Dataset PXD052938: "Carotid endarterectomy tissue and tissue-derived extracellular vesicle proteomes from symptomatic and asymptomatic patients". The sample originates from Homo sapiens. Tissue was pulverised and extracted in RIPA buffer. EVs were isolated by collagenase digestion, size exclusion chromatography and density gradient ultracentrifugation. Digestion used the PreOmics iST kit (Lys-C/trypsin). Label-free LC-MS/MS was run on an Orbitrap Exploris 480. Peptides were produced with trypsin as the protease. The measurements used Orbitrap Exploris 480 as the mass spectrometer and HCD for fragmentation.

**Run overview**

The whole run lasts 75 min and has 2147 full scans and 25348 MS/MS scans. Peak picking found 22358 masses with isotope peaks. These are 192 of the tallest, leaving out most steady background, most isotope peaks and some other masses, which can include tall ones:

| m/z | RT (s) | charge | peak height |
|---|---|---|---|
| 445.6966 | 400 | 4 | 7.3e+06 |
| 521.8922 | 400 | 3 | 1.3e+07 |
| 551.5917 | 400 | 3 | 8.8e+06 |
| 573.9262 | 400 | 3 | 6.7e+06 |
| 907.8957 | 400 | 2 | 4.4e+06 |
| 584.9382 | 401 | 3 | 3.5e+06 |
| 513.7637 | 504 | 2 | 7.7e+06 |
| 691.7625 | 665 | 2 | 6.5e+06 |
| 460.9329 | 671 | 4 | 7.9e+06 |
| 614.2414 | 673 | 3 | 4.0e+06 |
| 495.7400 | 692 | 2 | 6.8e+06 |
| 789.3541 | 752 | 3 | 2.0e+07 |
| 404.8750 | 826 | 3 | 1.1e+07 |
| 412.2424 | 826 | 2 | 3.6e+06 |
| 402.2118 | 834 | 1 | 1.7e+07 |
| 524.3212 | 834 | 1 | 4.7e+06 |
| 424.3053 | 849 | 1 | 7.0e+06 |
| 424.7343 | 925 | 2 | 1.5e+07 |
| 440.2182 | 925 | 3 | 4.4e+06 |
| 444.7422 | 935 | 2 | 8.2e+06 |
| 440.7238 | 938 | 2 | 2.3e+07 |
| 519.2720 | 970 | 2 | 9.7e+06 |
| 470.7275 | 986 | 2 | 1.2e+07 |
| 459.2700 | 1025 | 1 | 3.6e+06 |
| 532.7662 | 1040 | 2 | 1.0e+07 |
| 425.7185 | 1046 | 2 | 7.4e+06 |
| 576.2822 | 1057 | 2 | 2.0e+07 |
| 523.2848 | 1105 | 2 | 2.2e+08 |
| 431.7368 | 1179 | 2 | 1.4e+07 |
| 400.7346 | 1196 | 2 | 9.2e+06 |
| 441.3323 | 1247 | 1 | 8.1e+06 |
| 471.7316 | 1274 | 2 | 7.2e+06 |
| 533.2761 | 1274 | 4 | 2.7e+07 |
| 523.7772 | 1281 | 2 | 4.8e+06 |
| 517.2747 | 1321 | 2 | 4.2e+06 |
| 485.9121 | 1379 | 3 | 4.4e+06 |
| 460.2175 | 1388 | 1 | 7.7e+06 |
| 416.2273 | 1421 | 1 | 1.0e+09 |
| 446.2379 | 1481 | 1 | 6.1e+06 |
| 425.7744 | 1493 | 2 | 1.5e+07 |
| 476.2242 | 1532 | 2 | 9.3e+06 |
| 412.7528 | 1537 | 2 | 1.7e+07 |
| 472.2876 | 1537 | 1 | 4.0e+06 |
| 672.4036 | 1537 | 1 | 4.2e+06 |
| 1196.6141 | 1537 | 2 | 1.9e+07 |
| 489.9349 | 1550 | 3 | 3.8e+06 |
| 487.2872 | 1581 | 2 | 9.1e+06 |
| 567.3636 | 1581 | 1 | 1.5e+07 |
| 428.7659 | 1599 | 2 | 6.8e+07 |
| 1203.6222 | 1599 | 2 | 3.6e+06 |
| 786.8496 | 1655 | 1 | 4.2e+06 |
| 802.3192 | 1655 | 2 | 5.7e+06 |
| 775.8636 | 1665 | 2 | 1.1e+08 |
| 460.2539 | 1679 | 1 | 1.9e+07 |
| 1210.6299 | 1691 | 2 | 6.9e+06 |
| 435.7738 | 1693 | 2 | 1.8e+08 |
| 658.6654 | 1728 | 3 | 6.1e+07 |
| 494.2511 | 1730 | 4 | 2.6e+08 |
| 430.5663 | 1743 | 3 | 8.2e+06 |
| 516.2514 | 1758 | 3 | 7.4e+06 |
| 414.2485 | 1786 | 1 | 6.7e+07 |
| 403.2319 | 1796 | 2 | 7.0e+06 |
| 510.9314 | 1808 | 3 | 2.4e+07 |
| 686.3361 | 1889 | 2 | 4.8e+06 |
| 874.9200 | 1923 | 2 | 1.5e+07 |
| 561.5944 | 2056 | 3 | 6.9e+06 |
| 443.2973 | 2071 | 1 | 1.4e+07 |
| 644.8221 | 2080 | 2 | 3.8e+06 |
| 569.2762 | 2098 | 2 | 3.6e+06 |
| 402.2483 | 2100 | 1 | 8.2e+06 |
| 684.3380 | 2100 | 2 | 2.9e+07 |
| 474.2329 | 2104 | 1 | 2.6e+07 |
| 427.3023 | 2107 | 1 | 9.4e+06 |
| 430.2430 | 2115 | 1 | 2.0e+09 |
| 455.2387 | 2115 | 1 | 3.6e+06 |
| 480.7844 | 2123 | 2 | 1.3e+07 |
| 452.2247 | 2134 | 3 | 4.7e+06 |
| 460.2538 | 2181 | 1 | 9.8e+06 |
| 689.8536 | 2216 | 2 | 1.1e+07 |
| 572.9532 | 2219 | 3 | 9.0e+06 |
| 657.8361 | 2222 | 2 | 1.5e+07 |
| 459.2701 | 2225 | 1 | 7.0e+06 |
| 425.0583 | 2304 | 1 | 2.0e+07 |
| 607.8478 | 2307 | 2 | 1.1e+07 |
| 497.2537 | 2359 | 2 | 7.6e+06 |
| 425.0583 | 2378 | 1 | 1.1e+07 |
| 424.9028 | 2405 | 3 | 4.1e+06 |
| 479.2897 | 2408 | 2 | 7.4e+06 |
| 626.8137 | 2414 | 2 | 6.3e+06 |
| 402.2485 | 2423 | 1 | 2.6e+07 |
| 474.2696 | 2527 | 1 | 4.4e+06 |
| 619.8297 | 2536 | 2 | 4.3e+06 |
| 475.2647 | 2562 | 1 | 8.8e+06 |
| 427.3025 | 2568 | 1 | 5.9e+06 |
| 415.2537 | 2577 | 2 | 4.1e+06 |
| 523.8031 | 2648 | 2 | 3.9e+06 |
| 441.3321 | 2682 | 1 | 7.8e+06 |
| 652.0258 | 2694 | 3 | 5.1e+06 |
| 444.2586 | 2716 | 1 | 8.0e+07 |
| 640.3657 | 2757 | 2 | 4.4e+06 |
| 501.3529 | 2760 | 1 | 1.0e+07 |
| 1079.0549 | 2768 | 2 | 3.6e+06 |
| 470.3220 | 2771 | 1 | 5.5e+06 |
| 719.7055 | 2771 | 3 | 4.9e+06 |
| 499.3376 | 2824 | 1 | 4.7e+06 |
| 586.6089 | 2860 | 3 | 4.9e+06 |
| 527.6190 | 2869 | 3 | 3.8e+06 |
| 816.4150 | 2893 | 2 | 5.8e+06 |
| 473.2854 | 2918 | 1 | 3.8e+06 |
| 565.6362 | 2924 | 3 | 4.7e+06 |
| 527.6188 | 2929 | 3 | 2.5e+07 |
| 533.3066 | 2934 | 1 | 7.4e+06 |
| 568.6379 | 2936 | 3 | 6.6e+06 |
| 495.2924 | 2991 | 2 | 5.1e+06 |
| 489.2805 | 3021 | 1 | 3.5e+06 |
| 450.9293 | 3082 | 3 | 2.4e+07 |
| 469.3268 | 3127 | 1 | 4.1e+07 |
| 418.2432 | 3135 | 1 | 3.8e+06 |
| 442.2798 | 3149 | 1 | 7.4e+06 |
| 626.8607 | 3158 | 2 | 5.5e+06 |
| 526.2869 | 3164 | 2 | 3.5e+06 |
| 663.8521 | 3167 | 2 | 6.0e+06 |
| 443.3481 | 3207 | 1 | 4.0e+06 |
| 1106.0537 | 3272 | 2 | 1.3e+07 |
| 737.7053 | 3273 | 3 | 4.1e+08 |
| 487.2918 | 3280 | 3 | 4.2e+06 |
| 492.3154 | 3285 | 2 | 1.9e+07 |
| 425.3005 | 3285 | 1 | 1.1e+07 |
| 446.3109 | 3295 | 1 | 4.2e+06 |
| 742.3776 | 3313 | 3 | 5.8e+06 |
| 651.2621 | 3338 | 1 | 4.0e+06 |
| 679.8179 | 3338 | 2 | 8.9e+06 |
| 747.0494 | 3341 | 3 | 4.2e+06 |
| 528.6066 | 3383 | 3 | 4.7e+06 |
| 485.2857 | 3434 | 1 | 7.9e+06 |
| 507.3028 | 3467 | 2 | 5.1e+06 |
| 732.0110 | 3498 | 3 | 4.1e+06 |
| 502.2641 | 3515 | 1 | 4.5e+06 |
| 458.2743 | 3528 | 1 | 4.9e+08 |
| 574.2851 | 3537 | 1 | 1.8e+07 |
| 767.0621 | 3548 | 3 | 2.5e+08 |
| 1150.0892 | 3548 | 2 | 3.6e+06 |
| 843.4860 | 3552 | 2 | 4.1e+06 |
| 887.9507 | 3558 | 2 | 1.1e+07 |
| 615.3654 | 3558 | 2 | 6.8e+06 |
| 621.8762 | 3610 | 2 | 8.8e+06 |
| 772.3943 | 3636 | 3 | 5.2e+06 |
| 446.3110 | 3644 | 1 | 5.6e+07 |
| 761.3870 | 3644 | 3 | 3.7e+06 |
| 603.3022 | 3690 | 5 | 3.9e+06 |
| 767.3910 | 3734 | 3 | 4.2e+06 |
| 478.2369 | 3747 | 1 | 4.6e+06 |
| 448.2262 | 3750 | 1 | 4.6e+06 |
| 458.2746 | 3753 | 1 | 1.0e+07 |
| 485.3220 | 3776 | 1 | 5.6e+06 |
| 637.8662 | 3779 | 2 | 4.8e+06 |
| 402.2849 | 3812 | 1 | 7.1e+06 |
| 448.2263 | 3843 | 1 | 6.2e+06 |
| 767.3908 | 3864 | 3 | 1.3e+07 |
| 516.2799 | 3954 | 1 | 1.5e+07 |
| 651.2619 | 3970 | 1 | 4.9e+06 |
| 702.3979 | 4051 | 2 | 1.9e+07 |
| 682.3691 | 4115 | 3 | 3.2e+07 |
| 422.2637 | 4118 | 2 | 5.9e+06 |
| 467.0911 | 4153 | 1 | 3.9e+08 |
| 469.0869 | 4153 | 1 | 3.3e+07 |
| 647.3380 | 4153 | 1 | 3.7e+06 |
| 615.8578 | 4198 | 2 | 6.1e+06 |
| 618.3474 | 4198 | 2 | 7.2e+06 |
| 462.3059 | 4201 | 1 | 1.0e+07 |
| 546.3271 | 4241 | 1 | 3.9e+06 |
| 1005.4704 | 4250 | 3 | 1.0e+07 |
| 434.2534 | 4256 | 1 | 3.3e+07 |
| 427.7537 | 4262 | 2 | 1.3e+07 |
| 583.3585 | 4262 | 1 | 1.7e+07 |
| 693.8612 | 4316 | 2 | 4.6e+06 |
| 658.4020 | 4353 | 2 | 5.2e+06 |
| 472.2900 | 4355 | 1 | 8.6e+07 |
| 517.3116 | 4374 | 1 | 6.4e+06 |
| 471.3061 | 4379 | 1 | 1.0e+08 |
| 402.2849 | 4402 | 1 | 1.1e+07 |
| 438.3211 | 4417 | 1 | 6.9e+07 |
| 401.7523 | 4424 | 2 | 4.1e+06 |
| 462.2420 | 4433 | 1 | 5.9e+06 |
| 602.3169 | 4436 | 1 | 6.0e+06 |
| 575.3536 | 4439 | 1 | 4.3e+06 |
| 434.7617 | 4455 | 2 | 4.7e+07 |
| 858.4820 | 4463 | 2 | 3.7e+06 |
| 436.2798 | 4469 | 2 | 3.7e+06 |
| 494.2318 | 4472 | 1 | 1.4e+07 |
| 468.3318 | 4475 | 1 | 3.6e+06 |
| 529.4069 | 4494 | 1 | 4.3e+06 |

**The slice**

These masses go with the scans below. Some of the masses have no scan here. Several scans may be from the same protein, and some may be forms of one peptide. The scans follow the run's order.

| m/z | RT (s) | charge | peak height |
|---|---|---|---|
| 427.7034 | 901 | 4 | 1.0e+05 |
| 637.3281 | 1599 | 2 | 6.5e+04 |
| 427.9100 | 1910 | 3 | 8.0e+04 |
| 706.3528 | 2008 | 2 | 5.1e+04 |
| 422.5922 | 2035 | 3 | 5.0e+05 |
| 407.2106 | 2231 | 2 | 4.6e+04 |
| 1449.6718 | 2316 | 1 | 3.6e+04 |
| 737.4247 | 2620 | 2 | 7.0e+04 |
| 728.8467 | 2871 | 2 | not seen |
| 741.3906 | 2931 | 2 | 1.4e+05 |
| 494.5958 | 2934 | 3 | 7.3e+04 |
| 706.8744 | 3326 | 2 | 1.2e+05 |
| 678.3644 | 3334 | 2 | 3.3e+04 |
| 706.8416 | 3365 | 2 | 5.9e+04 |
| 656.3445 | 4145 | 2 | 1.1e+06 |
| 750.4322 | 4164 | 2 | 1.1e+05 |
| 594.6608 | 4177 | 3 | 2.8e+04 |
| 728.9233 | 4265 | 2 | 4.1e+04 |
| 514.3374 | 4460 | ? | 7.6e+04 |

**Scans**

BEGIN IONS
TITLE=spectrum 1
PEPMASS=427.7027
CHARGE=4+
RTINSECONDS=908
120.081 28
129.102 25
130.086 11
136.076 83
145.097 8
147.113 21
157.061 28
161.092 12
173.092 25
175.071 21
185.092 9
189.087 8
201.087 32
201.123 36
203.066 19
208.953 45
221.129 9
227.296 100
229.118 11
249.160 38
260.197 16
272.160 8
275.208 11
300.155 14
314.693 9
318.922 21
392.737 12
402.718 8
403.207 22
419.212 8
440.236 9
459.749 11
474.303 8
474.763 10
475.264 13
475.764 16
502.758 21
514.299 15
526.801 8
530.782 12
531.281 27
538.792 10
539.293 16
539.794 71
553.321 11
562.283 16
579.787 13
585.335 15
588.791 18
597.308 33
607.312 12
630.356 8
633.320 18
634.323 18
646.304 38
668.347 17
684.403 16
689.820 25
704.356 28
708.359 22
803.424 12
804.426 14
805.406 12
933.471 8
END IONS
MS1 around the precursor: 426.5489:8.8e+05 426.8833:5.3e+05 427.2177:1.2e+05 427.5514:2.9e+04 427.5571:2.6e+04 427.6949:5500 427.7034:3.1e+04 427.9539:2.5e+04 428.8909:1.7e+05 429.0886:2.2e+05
Putative IDs:
* VETSDEEIHDLHQR, 99%
Peak annotations: a2 at 201.123 | b2 at 229.118 | y6^2 at 403.207 | y3 at 440.236 | y7^2 at 459.749 | y4 at 553.321 | y9-H2O^2 at 579.787 | y9^2 at 588.791 | y10^2 at 646.304 | y5 at 668.347 | y11^2 at 689.820 | y6 at 805.406

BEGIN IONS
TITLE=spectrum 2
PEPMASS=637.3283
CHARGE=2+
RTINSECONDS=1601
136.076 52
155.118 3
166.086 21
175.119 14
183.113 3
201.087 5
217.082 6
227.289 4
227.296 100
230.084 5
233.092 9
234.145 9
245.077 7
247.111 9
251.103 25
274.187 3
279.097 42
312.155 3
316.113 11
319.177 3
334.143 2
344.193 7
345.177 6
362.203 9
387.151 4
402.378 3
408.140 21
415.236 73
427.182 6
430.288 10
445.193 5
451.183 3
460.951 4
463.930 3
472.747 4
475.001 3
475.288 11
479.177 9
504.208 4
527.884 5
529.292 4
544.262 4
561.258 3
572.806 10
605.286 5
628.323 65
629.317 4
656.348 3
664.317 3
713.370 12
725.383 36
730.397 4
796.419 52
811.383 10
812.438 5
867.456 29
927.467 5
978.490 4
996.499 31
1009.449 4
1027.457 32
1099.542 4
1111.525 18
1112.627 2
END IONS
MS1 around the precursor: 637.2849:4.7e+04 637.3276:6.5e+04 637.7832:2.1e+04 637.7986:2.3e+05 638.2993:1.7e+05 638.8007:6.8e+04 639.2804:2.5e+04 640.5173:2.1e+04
Putative IDs:
* ESLDVGQDRVR, 99%
Peak annotations: y1 at 175.119 | b2 at 217.082 | y2 at 274.187 | b3-H2O at 312.155 | y7^2 at 415.236 | b4-H2O at 427.182 | y3 at 430.288 | b4 at 445.193 | y8^2 at 472.747 | y9^2 at 529.292 | b5 at 544.262 | y10^2 at 572.806 | prec-H2O^2 at 628.323 | y5-NH3 at 656.348 | y6-NH3 at 713.370 | y6 at 730.397 | y7-NH3 at 812.438 | y8-NH3 at 927.467 | b10 at 1099.542

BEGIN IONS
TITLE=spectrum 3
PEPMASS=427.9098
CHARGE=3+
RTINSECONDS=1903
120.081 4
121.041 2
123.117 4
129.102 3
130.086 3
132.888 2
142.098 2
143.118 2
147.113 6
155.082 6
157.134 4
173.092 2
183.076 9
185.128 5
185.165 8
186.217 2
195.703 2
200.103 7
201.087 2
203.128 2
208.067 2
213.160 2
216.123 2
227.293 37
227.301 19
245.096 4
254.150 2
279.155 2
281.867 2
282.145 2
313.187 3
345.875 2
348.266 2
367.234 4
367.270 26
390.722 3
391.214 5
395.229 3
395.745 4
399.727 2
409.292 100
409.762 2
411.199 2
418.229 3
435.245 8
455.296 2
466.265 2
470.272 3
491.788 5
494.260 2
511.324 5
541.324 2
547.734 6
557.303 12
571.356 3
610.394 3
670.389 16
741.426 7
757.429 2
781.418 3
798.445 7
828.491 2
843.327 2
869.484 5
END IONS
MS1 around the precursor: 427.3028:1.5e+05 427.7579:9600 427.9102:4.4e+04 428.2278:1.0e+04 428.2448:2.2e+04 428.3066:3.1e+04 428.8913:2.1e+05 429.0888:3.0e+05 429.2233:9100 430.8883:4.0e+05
Putative IDs:
* EAVIAQISSHVK, 99%
Peak annotations: y1-H2O at 129.102 | y1-NH3 at 130.086 | y1 at 147.113 | a2 at 173.092 | b2-H2O at 183.076 | b2 at 201.087 | y5^2 at 279.155 | b3-H2O at 282.145 | int IAQ at 313.187 | y7-H2O^2 at 390.722 | y7-NH3^2 at 391.214 | b4-H2O at 395.229 | y7^2 at 399.727 | int SSHV at 411.199 | y8^2 at 435.245 | b5-H2O at 466.265 | y4 at 470.272 | y9^2 at 491.788 | y10^2 at 541.324 | y5 at 557.303 | y6 at 670.389 | y7-NH3 at 781.418 | y7 at 798.445 | y8 at 869.484

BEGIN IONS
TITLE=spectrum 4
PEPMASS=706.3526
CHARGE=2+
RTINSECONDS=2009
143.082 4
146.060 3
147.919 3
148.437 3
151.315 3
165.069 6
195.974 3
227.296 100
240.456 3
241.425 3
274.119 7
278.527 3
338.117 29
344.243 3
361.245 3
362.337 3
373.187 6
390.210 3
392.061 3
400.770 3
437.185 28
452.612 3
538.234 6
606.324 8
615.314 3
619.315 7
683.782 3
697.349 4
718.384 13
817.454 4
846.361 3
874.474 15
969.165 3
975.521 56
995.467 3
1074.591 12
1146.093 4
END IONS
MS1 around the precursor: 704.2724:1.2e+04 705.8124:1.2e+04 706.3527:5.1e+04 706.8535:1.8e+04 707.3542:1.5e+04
Putative IDs:
* M[+15.9949]W[+3.9949]VTGVVTQGASR, 90%
Peak annotations: b2-CH4SO at 274.119 | b2 at 338.117 | y4-NH3 at 373.187 | y4 at 390.210 | b3 at 437.185 | b4 at 538.234 | y6 at 619.315 | prec-H2O^2 at 697.349 | y7 at 718.384 | y8 at 817.454 | y9 at 874.474 | y10 at 975.521 | y11 at 1074.591

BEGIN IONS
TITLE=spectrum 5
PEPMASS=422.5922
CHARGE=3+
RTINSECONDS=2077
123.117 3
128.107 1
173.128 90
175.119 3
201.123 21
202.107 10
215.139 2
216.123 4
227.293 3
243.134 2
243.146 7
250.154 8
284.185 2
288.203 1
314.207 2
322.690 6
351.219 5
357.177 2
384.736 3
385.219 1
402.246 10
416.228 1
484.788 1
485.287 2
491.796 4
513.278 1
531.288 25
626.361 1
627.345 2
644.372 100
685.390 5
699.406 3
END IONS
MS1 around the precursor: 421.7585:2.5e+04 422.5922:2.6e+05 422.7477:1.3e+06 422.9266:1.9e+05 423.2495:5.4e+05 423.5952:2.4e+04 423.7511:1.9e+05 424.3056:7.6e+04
Putative IDs: unknown

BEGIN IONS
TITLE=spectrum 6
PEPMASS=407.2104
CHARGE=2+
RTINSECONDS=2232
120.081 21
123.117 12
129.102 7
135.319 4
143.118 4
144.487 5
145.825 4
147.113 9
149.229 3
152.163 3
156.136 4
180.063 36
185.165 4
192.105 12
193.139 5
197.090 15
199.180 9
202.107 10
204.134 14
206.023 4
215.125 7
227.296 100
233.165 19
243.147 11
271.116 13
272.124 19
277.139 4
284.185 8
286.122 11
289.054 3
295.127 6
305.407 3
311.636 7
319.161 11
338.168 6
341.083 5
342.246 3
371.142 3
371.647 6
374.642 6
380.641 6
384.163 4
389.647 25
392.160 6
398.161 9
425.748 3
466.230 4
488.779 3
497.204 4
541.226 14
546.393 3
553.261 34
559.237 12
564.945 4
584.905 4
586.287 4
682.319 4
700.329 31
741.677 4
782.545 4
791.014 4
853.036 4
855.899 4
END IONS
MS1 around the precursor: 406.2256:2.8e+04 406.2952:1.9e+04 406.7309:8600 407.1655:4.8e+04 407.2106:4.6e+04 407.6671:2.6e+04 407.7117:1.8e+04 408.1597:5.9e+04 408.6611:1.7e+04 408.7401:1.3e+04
Putative IDs:
* IFSFDGK, 99%
Peak annotations: immonium F at 120.081 | y1-H2O at 129.102 | y1 at 147.113 | y2 at 204.134 | a2 at 233.165 | b2-H2O at 243.147 | y3 at 319.161 | y4 at 466.230 | int FSFD at 497.204 | y5 at 553.261 | y6-H2O at 682.319 | y6 at 700.329

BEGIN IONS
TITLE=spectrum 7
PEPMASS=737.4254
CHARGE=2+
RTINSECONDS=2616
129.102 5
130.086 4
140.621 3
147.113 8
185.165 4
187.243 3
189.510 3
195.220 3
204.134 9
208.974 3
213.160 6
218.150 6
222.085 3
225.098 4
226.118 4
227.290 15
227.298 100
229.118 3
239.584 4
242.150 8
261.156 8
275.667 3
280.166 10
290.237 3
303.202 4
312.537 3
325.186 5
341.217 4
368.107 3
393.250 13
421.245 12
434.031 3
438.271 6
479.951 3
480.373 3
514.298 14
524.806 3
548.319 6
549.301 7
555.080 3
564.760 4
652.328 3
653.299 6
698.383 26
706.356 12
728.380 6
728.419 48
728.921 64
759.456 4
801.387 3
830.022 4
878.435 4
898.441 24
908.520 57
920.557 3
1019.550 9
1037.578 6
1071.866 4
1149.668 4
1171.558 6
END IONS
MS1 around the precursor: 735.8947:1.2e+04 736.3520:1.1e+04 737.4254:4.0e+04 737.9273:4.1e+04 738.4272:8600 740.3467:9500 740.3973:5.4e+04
Putative IDs:
* QPVLQPLPSPGVGGK, 99%
Peak annotations: y1-H2O at 129.102 | y1-NH3 at 130.086 | y1 at 147.113 | int VL-CO at 185.165 | y2 at 204.134 | int VL at 213.160 | b2 at 226.118 | int LQ at 242.150 | y3 at 261.156 | b3 at 325.186 | int VLQ at 341.217 | b4-NH3 at 421.245 | b4 at 438.271 | y6 at 514.298 | b5-H2O at 548.319 | b5-NH3 at 549.301 | y8 at 698.383 | prec-H2O^2 at 728.419 | prec-H2O^2 iso1 at 728.921 | y10 at 908.520 | y11-NH3 at 1019.550 | y12 at 1149.668

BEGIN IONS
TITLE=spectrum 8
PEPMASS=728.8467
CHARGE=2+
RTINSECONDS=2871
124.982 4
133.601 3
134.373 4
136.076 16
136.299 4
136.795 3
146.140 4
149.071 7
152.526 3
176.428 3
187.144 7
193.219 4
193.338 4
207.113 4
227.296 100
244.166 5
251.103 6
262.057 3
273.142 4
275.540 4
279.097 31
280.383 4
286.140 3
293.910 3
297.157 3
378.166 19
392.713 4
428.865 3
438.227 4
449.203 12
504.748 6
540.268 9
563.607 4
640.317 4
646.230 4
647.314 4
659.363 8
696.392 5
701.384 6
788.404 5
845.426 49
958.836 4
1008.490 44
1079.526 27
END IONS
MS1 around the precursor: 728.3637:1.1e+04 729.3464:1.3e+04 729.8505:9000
Putative IDs:
* YDVAYGESHLFR, 99%
Peak annotations: immonium Y at 136.076 | a2 at 251.103 | b2 at 279.097 | int DVA at 286.140 | b3 at 378.166 | b4 at 449.203 | y8^2 at 504.748 | y9^2 at 540.268 | y11^2 at 647.314 | y5 at 659.363 | y6 at 788.404 | y7 at 845.426 | y8 at 1008.490 | y9 at 1079.526

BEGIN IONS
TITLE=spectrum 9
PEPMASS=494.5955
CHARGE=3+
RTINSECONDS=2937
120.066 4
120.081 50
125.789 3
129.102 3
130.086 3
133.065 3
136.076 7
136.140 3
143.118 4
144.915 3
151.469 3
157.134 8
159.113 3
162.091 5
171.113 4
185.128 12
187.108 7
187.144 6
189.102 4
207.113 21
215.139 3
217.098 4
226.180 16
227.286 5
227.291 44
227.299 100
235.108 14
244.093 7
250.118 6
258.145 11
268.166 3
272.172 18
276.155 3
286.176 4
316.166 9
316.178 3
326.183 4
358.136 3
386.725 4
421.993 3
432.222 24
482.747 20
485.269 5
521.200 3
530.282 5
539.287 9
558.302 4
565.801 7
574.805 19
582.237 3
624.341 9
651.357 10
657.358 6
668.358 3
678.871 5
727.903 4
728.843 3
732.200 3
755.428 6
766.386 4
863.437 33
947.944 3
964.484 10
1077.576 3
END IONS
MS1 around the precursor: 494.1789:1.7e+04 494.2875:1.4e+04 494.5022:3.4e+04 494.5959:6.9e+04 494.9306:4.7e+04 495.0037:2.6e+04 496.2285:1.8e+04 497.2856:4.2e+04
Putative IDs:
* FSVAITPDHLEPR, 99%
Peak annotations: immonium F at 120.081 | int VA-CO at 143.118 | int AI-CO at 157.134 | int SV-CO at 159.113 | int VA at 171.113 | int AI at 185.128 | int SV at 187.108 | int IT-CO at 187.144 | a2 at 207.113 | int IT at 215.139 | b2-H2O at 217.098 | b2 at 235.108 | int SVA at 258.145 | int AIT-H2O at 268.166 | y2 at 272.172 | int AIT at 286.176 | b3-H2O at 316.166 | y5^2 at 326.183 | y7^2 at 432.222 | y8^2 at 482.747 | y9-H2O^2 at 530.282 | y9^2 at 539.287 | y10-H2O^2 at 565.801 | y10^2 at 574.805 | y11^2 at 624.341 | y5 at 651.357 | y6 at 766.386 | y7 at 863.437 | y8 at 964.484 | y9 at 1077.576

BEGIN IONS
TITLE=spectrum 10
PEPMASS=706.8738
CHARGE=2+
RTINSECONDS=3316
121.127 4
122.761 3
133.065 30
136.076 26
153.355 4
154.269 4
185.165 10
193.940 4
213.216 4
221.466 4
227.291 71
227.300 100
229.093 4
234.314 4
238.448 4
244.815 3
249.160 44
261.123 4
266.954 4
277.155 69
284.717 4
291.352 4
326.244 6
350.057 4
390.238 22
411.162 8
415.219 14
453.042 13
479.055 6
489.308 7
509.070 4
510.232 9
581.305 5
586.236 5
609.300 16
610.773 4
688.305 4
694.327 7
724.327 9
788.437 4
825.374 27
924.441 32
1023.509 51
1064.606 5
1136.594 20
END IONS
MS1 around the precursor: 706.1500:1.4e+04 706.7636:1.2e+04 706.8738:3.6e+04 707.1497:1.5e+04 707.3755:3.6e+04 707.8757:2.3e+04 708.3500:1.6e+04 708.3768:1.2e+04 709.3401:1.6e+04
Putative IDs:
* YLIVVTDGHPLEG, 99%
Peak annotations: immonium Y at 136.076 | a2 at 249.160 | b2 at 277.155 | int LIV at 326.244 | b3 at 390.238 | int TDGH at 411.162 | y4 at 415.219 | b4 at 489.308 | y6 at 609.300 | y7 at 724.327 | y8 at 825.374 | y9 at 924.441 | y10 at 1023.509 | y11 at 1136.594

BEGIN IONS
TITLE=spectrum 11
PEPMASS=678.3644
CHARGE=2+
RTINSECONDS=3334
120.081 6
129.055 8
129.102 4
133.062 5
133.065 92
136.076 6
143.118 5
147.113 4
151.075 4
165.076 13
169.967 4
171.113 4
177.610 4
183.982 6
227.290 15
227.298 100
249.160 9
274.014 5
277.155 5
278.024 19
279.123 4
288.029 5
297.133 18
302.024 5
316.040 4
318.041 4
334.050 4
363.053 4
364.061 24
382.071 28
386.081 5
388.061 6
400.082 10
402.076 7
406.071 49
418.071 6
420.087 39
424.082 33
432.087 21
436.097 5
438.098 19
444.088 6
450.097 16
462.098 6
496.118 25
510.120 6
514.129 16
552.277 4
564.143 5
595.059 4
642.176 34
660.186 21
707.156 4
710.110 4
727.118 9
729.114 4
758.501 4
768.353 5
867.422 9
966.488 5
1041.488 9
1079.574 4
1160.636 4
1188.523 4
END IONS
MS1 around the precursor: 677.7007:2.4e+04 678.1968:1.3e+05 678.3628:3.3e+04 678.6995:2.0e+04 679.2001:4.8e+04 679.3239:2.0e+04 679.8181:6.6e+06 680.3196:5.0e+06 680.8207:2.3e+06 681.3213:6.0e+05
Against scan 10, this peptide measures about 57.02 Da lighter. The peaks in common include that scan's b2. Moved by the same mass: scan 10's y6 to 552.277 (y5 here), y8 to 768.353 (y7 here), y9 to 867.422 (y8 here), y10 to 966.488 (y9 here), y11 to 1079.574 (y10 here).
Putative IDs:
* YLIVVTDGHPLE, 75%
Peak annotations: immonium Y at 136.076 | a2 at 249.160 | b2 at 277.155 | y5 at 552.277 | y7 at 768.353 | y8 at 867.422 | y9 at 966.488 | y10 at 1079.574

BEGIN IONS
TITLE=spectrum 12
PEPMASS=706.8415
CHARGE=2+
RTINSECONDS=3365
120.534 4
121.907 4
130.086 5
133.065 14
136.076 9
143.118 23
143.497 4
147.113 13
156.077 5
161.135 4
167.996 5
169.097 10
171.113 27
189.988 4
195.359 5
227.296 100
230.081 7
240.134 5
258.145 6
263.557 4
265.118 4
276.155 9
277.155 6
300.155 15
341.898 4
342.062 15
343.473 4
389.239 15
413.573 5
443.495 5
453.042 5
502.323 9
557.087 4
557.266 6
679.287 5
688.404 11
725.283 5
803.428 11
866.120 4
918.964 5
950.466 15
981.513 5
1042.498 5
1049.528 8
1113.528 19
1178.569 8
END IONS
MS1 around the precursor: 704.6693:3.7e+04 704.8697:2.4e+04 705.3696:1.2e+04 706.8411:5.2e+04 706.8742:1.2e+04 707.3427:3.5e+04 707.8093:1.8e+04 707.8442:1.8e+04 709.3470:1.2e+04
Putative IDs:
* VAEYM[+15.9949]DWILEK, 99%
Peak annotations: y1-NH3 at 130.086 | immonium Y at 136.076 | a2 at 143.118 | y1 at 147.113 | b2 at 171.113 | y2-H2O at 258.145 | y2 at 276.155 | b3 at 300.155 | y3 at 389.239 | y4 at 502.323 | y8^2 at 557.266 | y5 at 688.404 | b6 at 725.283 | y6 at 803.428 | y7 at 950.466 | y8-CH4SO at 1049.528 | y8 at 1113.528 | y9-CH4SO at 1178.569

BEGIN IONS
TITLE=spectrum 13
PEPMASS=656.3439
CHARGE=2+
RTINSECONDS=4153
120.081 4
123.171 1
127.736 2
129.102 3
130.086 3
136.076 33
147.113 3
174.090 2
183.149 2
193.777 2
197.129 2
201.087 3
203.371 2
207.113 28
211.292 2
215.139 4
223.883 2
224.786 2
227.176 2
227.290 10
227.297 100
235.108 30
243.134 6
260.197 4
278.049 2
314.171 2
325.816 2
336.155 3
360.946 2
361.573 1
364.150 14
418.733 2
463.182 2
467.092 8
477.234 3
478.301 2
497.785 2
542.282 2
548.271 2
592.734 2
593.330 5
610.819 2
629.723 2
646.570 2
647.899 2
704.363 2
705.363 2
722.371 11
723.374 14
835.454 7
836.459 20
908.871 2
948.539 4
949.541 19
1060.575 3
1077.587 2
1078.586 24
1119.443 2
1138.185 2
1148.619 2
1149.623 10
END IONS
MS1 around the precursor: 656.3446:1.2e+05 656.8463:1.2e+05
Putative IDs:
* YAELLEDAFLK, 99%
Peak annotations: immonium F at 120.081 | y1-H2O at 129.102 | y1-NH3 at 130.086 | immonium Y at 136.076 | y1 at 147.113 | a2 at 207.113 | b2 at 235.108 | y2 at 260.197 | int AEL at 314.171 | a3 at 336.155 | b3 at 364.150 | int EDAF at 463.182 | b4 at 477.234 | y4 at 478.301 | y5 at 593.330 | y6-H2O at 704.363 | y6 at 722.371 | y7 at 835.454 | y8 at 948.539 | y9 at 1077.587 | y10 at 1148.619

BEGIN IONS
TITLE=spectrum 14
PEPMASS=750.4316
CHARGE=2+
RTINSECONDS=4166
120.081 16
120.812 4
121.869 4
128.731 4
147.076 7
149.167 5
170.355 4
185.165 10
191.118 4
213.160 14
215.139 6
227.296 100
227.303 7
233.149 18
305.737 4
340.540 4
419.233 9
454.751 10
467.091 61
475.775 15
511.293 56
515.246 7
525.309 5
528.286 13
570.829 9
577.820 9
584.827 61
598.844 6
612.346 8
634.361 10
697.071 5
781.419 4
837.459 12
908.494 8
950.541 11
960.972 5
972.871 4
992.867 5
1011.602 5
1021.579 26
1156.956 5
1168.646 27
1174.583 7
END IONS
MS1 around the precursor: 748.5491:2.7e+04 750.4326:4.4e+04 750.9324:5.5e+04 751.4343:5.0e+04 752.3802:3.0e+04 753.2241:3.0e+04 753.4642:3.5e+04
Putative IDs:
* LDQRVPQIAFVIT, 99%
Peak annotations: immonium F at 120.081 | int VI-CO at 185.165 | int VI at 213.160 | y2-H2O at 215.139 | y2 at 233.149 | b7^2 at 419.233 | b8^2 at 475.775 | b9^2 at 511.293 | b10^2 at 584.827 | b5 at 612.346 | b11^2 at 634.361 | b7 at 837.459 | b8 at 950.541 | b9 at 1021.579 | b10 at 1168.646

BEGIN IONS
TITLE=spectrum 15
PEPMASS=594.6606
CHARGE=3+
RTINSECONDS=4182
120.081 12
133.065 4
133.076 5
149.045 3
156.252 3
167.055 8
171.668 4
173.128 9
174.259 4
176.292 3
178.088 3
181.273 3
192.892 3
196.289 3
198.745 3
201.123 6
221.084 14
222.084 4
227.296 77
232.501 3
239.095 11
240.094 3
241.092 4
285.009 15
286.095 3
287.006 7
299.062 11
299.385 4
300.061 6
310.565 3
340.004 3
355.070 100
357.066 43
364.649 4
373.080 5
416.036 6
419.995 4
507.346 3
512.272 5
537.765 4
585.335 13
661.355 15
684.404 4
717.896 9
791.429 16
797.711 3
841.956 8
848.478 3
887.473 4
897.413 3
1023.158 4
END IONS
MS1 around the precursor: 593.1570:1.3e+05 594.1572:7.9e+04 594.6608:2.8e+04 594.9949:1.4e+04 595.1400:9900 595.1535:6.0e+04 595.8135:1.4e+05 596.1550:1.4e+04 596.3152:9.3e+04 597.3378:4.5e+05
Putative IDs:
* VTFLGLQHW[+15.9949]VPELAR, 65%
* VTFLGLQH[+15.9949]WVPELAR, 10%
The peaks do not settle the modification site.
Peak annotations, taking the likeliest candidate: immonium F at 120.081 | a2 at 173.128 | b2 at 201.123 | y8^2 at 512.272 | y5 at 585.335 | y11^2 at 661.355 | y6 at 684.404 | y12^2 at 717.896 | y13^2 at 791.429 | y14^2 at 841.956

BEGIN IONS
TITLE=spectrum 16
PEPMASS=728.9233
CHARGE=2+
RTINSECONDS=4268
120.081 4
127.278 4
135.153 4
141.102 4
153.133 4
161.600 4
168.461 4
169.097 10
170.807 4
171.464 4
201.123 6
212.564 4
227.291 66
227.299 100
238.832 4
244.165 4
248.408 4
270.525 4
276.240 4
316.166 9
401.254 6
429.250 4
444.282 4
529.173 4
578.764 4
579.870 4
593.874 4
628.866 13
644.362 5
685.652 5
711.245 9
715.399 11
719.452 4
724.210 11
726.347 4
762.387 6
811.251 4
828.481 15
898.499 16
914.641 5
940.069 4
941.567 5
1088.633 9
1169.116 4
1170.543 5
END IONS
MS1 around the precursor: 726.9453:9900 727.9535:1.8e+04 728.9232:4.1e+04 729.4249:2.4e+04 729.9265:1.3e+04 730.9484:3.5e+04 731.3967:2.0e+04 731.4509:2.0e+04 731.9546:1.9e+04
Putative IDs:
* LSPAFILAAESLPK, 99%
Peak annotations: immonium F at 120.081 | b2 at 201.123 | y2 at 244.165 | y4 at 444.282 | y12^2 at 628.866 | y6 at 644.362 | y7 at 715.399 | y8 at 828.481 | y9 at 941.567 | y10 at 1088.633

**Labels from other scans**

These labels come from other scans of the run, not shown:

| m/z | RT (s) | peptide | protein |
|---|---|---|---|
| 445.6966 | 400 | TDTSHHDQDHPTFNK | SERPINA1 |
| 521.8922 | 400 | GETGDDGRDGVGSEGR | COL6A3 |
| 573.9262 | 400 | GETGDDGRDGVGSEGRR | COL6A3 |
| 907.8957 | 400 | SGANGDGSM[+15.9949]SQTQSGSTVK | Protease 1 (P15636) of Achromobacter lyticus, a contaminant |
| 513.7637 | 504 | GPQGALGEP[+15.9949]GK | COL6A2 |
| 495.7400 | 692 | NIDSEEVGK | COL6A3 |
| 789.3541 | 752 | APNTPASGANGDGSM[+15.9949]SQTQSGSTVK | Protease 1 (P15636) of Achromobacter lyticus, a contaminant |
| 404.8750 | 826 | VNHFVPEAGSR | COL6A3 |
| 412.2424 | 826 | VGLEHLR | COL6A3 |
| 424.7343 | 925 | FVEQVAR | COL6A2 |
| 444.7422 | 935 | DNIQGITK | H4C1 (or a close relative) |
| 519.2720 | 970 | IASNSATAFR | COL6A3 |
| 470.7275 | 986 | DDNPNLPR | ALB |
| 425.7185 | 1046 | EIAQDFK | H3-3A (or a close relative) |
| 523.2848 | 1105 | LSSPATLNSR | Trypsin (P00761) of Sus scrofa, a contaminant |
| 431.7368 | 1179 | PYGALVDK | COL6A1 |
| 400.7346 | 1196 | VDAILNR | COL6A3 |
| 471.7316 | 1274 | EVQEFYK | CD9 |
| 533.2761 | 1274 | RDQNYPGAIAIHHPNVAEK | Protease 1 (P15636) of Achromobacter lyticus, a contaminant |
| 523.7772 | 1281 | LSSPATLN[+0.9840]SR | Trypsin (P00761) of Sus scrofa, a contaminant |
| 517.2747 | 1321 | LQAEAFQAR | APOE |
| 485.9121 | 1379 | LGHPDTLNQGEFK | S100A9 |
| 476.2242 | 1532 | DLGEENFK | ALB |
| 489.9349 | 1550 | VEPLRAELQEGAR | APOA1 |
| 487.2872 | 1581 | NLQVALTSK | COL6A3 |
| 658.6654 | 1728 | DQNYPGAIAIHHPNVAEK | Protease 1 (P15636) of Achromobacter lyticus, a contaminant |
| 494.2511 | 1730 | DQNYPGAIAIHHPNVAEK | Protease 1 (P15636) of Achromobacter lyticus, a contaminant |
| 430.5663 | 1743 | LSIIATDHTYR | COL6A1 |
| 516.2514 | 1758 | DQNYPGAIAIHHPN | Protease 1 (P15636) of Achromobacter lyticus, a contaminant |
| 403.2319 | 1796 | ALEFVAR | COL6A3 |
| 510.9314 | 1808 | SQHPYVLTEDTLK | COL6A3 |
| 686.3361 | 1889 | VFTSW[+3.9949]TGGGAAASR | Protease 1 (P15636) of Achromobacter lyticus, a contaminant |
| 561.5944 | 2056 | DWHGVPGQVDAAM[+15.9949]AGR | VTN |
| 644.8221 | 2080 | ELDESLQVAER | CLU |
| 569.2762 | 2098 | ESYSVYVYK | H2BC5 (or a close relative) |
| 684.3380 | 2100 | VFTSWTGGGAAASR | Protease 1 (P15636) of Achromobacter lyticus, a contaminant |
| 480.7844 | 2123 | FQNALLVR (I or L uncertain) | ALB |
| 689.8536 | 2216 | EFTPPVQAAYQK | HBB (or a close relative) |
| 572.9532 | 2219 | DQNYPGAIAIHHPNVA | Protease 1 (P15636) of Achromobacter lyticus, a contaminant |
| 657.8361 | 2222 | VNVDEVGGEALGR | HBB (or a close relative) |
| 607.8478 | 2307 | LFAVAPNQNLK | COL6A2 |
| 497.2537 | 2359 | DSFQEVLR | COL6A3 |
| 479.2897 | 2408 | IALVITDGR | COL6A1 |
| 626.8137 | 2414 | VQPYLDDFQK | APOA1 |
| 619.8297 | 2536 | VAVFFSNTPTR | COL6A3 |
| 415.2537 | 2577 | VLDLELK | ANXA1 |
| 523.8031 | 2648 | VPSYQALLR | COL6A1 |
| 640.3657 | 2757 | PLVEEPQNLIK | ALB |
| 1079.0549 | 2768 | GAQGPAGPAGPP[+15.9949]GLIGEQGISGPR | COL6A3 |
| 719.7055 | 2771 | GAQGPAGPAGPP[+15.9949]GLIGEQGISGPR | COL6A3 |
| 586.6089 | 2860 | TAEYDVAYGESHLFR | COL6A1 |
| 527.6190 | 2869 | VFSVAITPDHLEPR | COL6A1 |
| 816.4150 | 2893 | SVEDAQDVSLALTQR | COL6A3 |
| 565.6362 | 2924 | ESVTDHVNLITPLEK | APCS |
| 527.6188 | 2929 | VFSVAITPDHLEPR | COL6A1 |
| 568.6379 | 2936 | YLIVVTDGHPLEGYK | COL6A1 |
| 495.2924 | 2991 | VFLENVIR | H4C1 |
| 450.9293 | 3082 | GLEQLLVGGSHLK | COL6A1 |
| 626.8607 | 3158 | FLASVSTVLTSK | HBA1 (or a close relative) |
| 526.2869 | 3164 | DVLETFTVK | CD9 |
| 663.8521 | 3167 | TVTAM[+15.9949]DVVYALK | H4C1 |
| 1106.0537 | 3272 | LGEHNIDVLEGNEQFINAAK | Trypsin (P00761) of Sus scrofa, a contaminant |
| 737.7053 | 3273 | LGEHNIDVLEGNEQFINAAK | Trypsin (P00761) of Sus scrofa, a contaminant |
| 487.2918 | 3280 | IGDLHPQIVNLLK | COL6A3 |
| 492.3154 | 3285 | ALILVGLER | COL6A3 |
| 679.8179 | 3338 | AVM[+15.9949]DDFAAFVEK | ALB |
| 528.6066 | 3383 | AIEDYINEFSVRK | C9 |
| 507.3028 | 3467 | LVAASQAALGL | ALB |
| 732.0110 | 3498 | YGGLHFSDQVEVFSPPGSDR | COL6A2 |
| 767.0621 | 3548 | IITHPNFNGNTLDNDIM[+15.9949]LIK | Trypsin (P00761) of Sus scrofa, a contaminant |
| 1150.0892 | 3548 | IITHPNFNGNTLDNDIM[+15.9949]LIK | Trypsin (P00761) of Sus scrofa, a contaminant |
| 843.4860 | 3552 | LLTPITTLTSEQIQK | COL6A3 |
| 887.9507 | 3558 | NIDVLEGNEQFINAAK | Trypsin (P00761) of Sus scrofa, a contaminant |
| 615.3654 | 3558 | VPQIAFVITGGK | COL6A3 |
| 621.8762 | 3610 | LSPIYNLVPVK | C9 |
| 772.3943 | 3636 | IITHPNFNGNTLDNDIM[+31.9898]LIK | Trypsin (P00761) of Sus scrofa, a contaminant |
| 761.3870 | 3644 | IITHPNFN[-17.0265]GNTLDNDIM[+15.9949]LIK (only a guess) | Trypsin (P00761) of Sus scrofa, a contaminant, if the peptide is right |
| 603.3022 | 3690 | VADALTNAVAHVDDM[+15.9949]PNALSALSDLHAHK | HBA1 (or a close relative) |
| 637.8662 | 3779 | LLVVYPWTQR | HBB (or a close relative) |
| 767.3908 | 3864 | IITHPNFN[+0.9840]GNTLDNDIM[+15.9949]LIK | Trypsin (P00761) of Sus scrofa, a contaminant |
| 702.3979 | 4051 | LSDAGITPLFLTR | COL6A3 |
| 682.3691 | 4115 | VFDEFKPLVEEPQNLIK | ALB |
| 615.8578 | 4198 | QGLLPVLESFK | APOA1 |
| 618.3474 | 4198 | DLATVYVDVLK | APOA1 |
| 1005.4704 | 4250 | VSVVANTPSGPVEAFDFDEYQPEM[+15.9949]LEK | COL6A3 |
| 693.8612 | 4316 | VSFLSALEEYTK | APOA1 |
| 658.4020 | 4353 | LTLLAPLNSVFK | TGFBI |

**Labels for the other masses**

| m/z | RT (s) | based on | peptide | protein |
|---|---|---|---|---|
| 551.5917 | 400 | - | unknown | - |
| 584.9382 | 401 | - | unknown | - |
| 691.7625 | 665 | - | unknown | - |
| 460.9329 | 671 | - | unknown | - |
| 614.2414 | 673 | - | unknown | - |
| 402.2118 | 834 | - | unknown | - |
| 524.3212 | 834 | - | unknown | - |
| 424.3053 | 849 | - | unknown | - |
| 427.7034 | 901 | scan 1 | VETSDEEIHDLHQR | EPHX1 |
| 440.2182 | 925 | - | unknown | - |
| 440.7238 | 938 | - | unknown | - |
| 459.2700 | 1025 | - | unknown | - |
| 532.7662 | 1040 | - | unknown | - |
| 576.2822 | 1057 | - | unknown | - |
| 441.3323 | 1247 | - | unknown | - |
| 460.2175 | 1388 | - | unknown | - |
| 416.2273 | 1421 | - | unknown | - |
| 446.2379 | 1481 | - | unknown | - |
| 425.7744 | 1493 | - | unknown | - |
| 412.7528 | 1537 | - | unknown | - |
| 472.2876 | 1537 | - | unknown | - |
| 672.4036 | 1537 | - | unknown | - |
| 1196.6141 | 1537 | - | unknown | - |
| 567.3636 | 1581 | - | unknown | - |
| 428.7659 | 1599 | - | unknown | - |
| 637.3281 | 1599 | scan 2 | ESLDVGQDRVR | COL6A3 |
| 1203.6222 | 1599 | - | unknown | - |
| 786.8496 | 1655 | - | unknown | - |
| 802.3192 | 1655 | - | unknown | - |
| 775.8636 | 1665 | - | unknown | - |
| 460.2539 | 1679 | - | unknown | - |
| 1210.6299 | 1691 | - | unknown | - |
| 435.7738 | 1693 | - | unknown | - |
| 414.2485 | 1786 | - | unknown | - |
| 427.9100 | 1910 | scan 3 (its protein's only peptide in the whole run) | EAVIAQISSHVK | ADAM10 (rests on one peptide) |
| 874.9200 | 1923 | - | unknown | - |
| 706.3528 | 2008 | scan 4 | M[+15.9949]W[+3.9949]VTGVVTQGASR | MFGE8 |
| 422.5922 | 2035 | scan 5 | unknown | - |
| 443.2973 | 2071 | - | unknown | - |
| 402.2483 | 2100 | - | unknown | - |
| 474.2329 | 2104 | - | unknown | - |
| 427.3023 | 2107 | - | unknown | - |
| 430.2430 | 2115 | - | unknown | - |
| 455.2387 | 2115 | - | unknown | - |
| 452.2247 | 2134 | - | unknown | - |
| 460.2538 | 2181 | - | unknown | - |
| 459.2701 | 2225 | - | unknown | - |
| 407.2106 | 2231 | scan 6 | IFSFDGK | COL18A1 |
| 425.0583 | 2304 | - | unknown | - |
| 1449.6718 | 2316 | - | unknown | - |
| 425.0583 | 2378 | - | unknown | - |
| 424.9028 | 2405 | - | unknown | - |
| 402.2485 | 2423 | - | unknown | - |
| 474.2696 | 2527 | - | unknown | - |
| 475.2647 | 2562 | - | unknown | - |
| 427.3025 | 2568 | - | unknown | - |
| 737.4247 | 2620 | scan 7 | QPVLQPLPSPGVGGK | COL6A3 |
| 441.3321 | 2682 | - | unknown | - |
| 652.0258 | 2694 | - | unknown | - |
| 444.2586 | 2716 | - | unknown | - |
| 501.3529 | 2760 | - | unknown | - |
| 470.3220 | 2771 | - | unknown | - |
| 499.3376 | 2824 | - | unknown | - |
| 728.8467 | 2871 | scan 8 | YDVAYGESHLFR | COL6A1 |
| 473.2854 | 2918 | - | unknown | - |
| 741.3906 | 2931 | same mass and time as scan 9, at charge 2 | FSVAITPDHLEPR | COL6A1 |
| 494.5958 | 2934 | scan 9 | FSVAITPDHLEPR | COL6A1 |
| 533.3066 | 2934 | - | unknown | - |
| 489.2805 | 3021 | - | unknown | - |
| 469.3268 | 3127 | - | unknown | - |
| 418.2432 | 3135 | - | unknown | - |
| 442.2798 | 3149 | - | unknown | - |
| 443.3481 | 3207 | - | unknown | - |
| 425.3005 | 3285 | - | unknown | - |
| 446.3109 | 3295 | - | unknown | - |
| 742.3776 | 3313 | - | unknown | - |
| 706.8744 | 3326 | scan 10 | YLIVVTDGHPLEG | COL6A1 |
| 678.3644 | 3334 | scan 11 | YLIVVTDGHPLE (uncertain) | COL6A1, if the peptide is right |
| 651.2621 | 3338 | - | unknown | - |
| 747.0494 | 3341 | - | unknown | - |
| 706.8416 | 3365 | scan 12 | VAEYM[+15.9949]DWILEK | KLKB1 |
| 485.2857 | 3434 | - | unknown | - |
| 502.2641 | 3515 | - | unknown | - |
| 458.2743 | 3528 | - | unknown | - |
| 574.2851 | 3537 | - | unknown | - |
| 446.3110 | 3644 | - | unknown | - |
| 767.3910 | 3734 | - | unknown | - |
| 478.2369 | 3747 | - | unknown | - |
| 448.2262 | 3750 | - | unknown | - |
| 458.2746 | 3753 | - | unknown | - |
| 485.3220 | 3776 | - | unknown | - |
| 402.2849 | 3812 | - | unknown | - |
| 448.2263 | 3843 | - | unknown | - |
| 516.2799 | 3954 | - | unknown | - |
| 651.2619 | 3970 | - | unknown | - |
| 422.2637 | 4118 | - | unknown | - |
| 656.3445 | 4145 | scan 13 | YAELLEDAFLK | COL6A1 |
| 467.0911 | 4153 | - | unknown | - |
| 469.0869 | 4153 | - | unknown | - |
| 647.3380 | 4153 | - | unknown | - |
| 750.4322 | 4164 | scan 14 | LDQRVPQIAFVIT | COL6A3 |
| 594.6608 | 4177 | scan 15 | VTFLGLQHW[+15.9949]VPELAR (uncertain) | MFGE8, if the peptide is right |
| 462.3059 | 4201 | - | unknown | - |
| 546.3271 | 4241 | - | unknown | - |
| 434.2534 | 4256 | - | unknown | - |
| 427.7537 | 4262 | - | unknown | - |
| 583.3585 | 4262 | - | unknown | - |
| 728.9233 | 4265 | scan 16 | LSPAFILAAESLPK | COL6A3 |
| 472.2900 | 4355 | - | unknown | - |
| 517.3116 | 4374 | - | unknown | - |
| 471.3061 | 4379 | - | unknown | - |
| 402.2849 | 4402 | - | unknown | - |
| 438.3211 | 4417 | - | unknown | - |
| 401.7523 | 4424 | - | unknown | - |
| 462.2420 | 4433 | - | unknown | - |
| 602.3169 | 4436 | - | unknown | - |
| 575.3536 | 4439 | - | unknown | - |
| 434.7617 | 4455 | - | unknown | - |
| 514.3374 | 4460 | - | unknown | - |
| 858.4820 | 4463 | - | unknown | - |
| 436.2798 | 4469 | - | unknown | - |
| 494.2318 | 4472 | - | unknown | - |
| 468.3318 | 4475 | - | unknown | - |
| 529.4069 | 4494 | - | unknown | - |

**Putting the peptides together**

- Scans 2, 7, 14 and 16: 4 peptides of Collagen alpha-3(VI) chain (COL6A3, P12111). These scans cover residues 988-1001, 1056-1066, 1217-1231 and 1739-1751 of its 3177 residues.
- Scans 8, 9, 10 and 13: 4 peptides of Collagen alpha-1(VI) chain (COL6A1, P12109). These scans cover residues 152-164, 187-199, 793-803 and 994-1005 of its 1028 residues. Scan 11 may belong here too.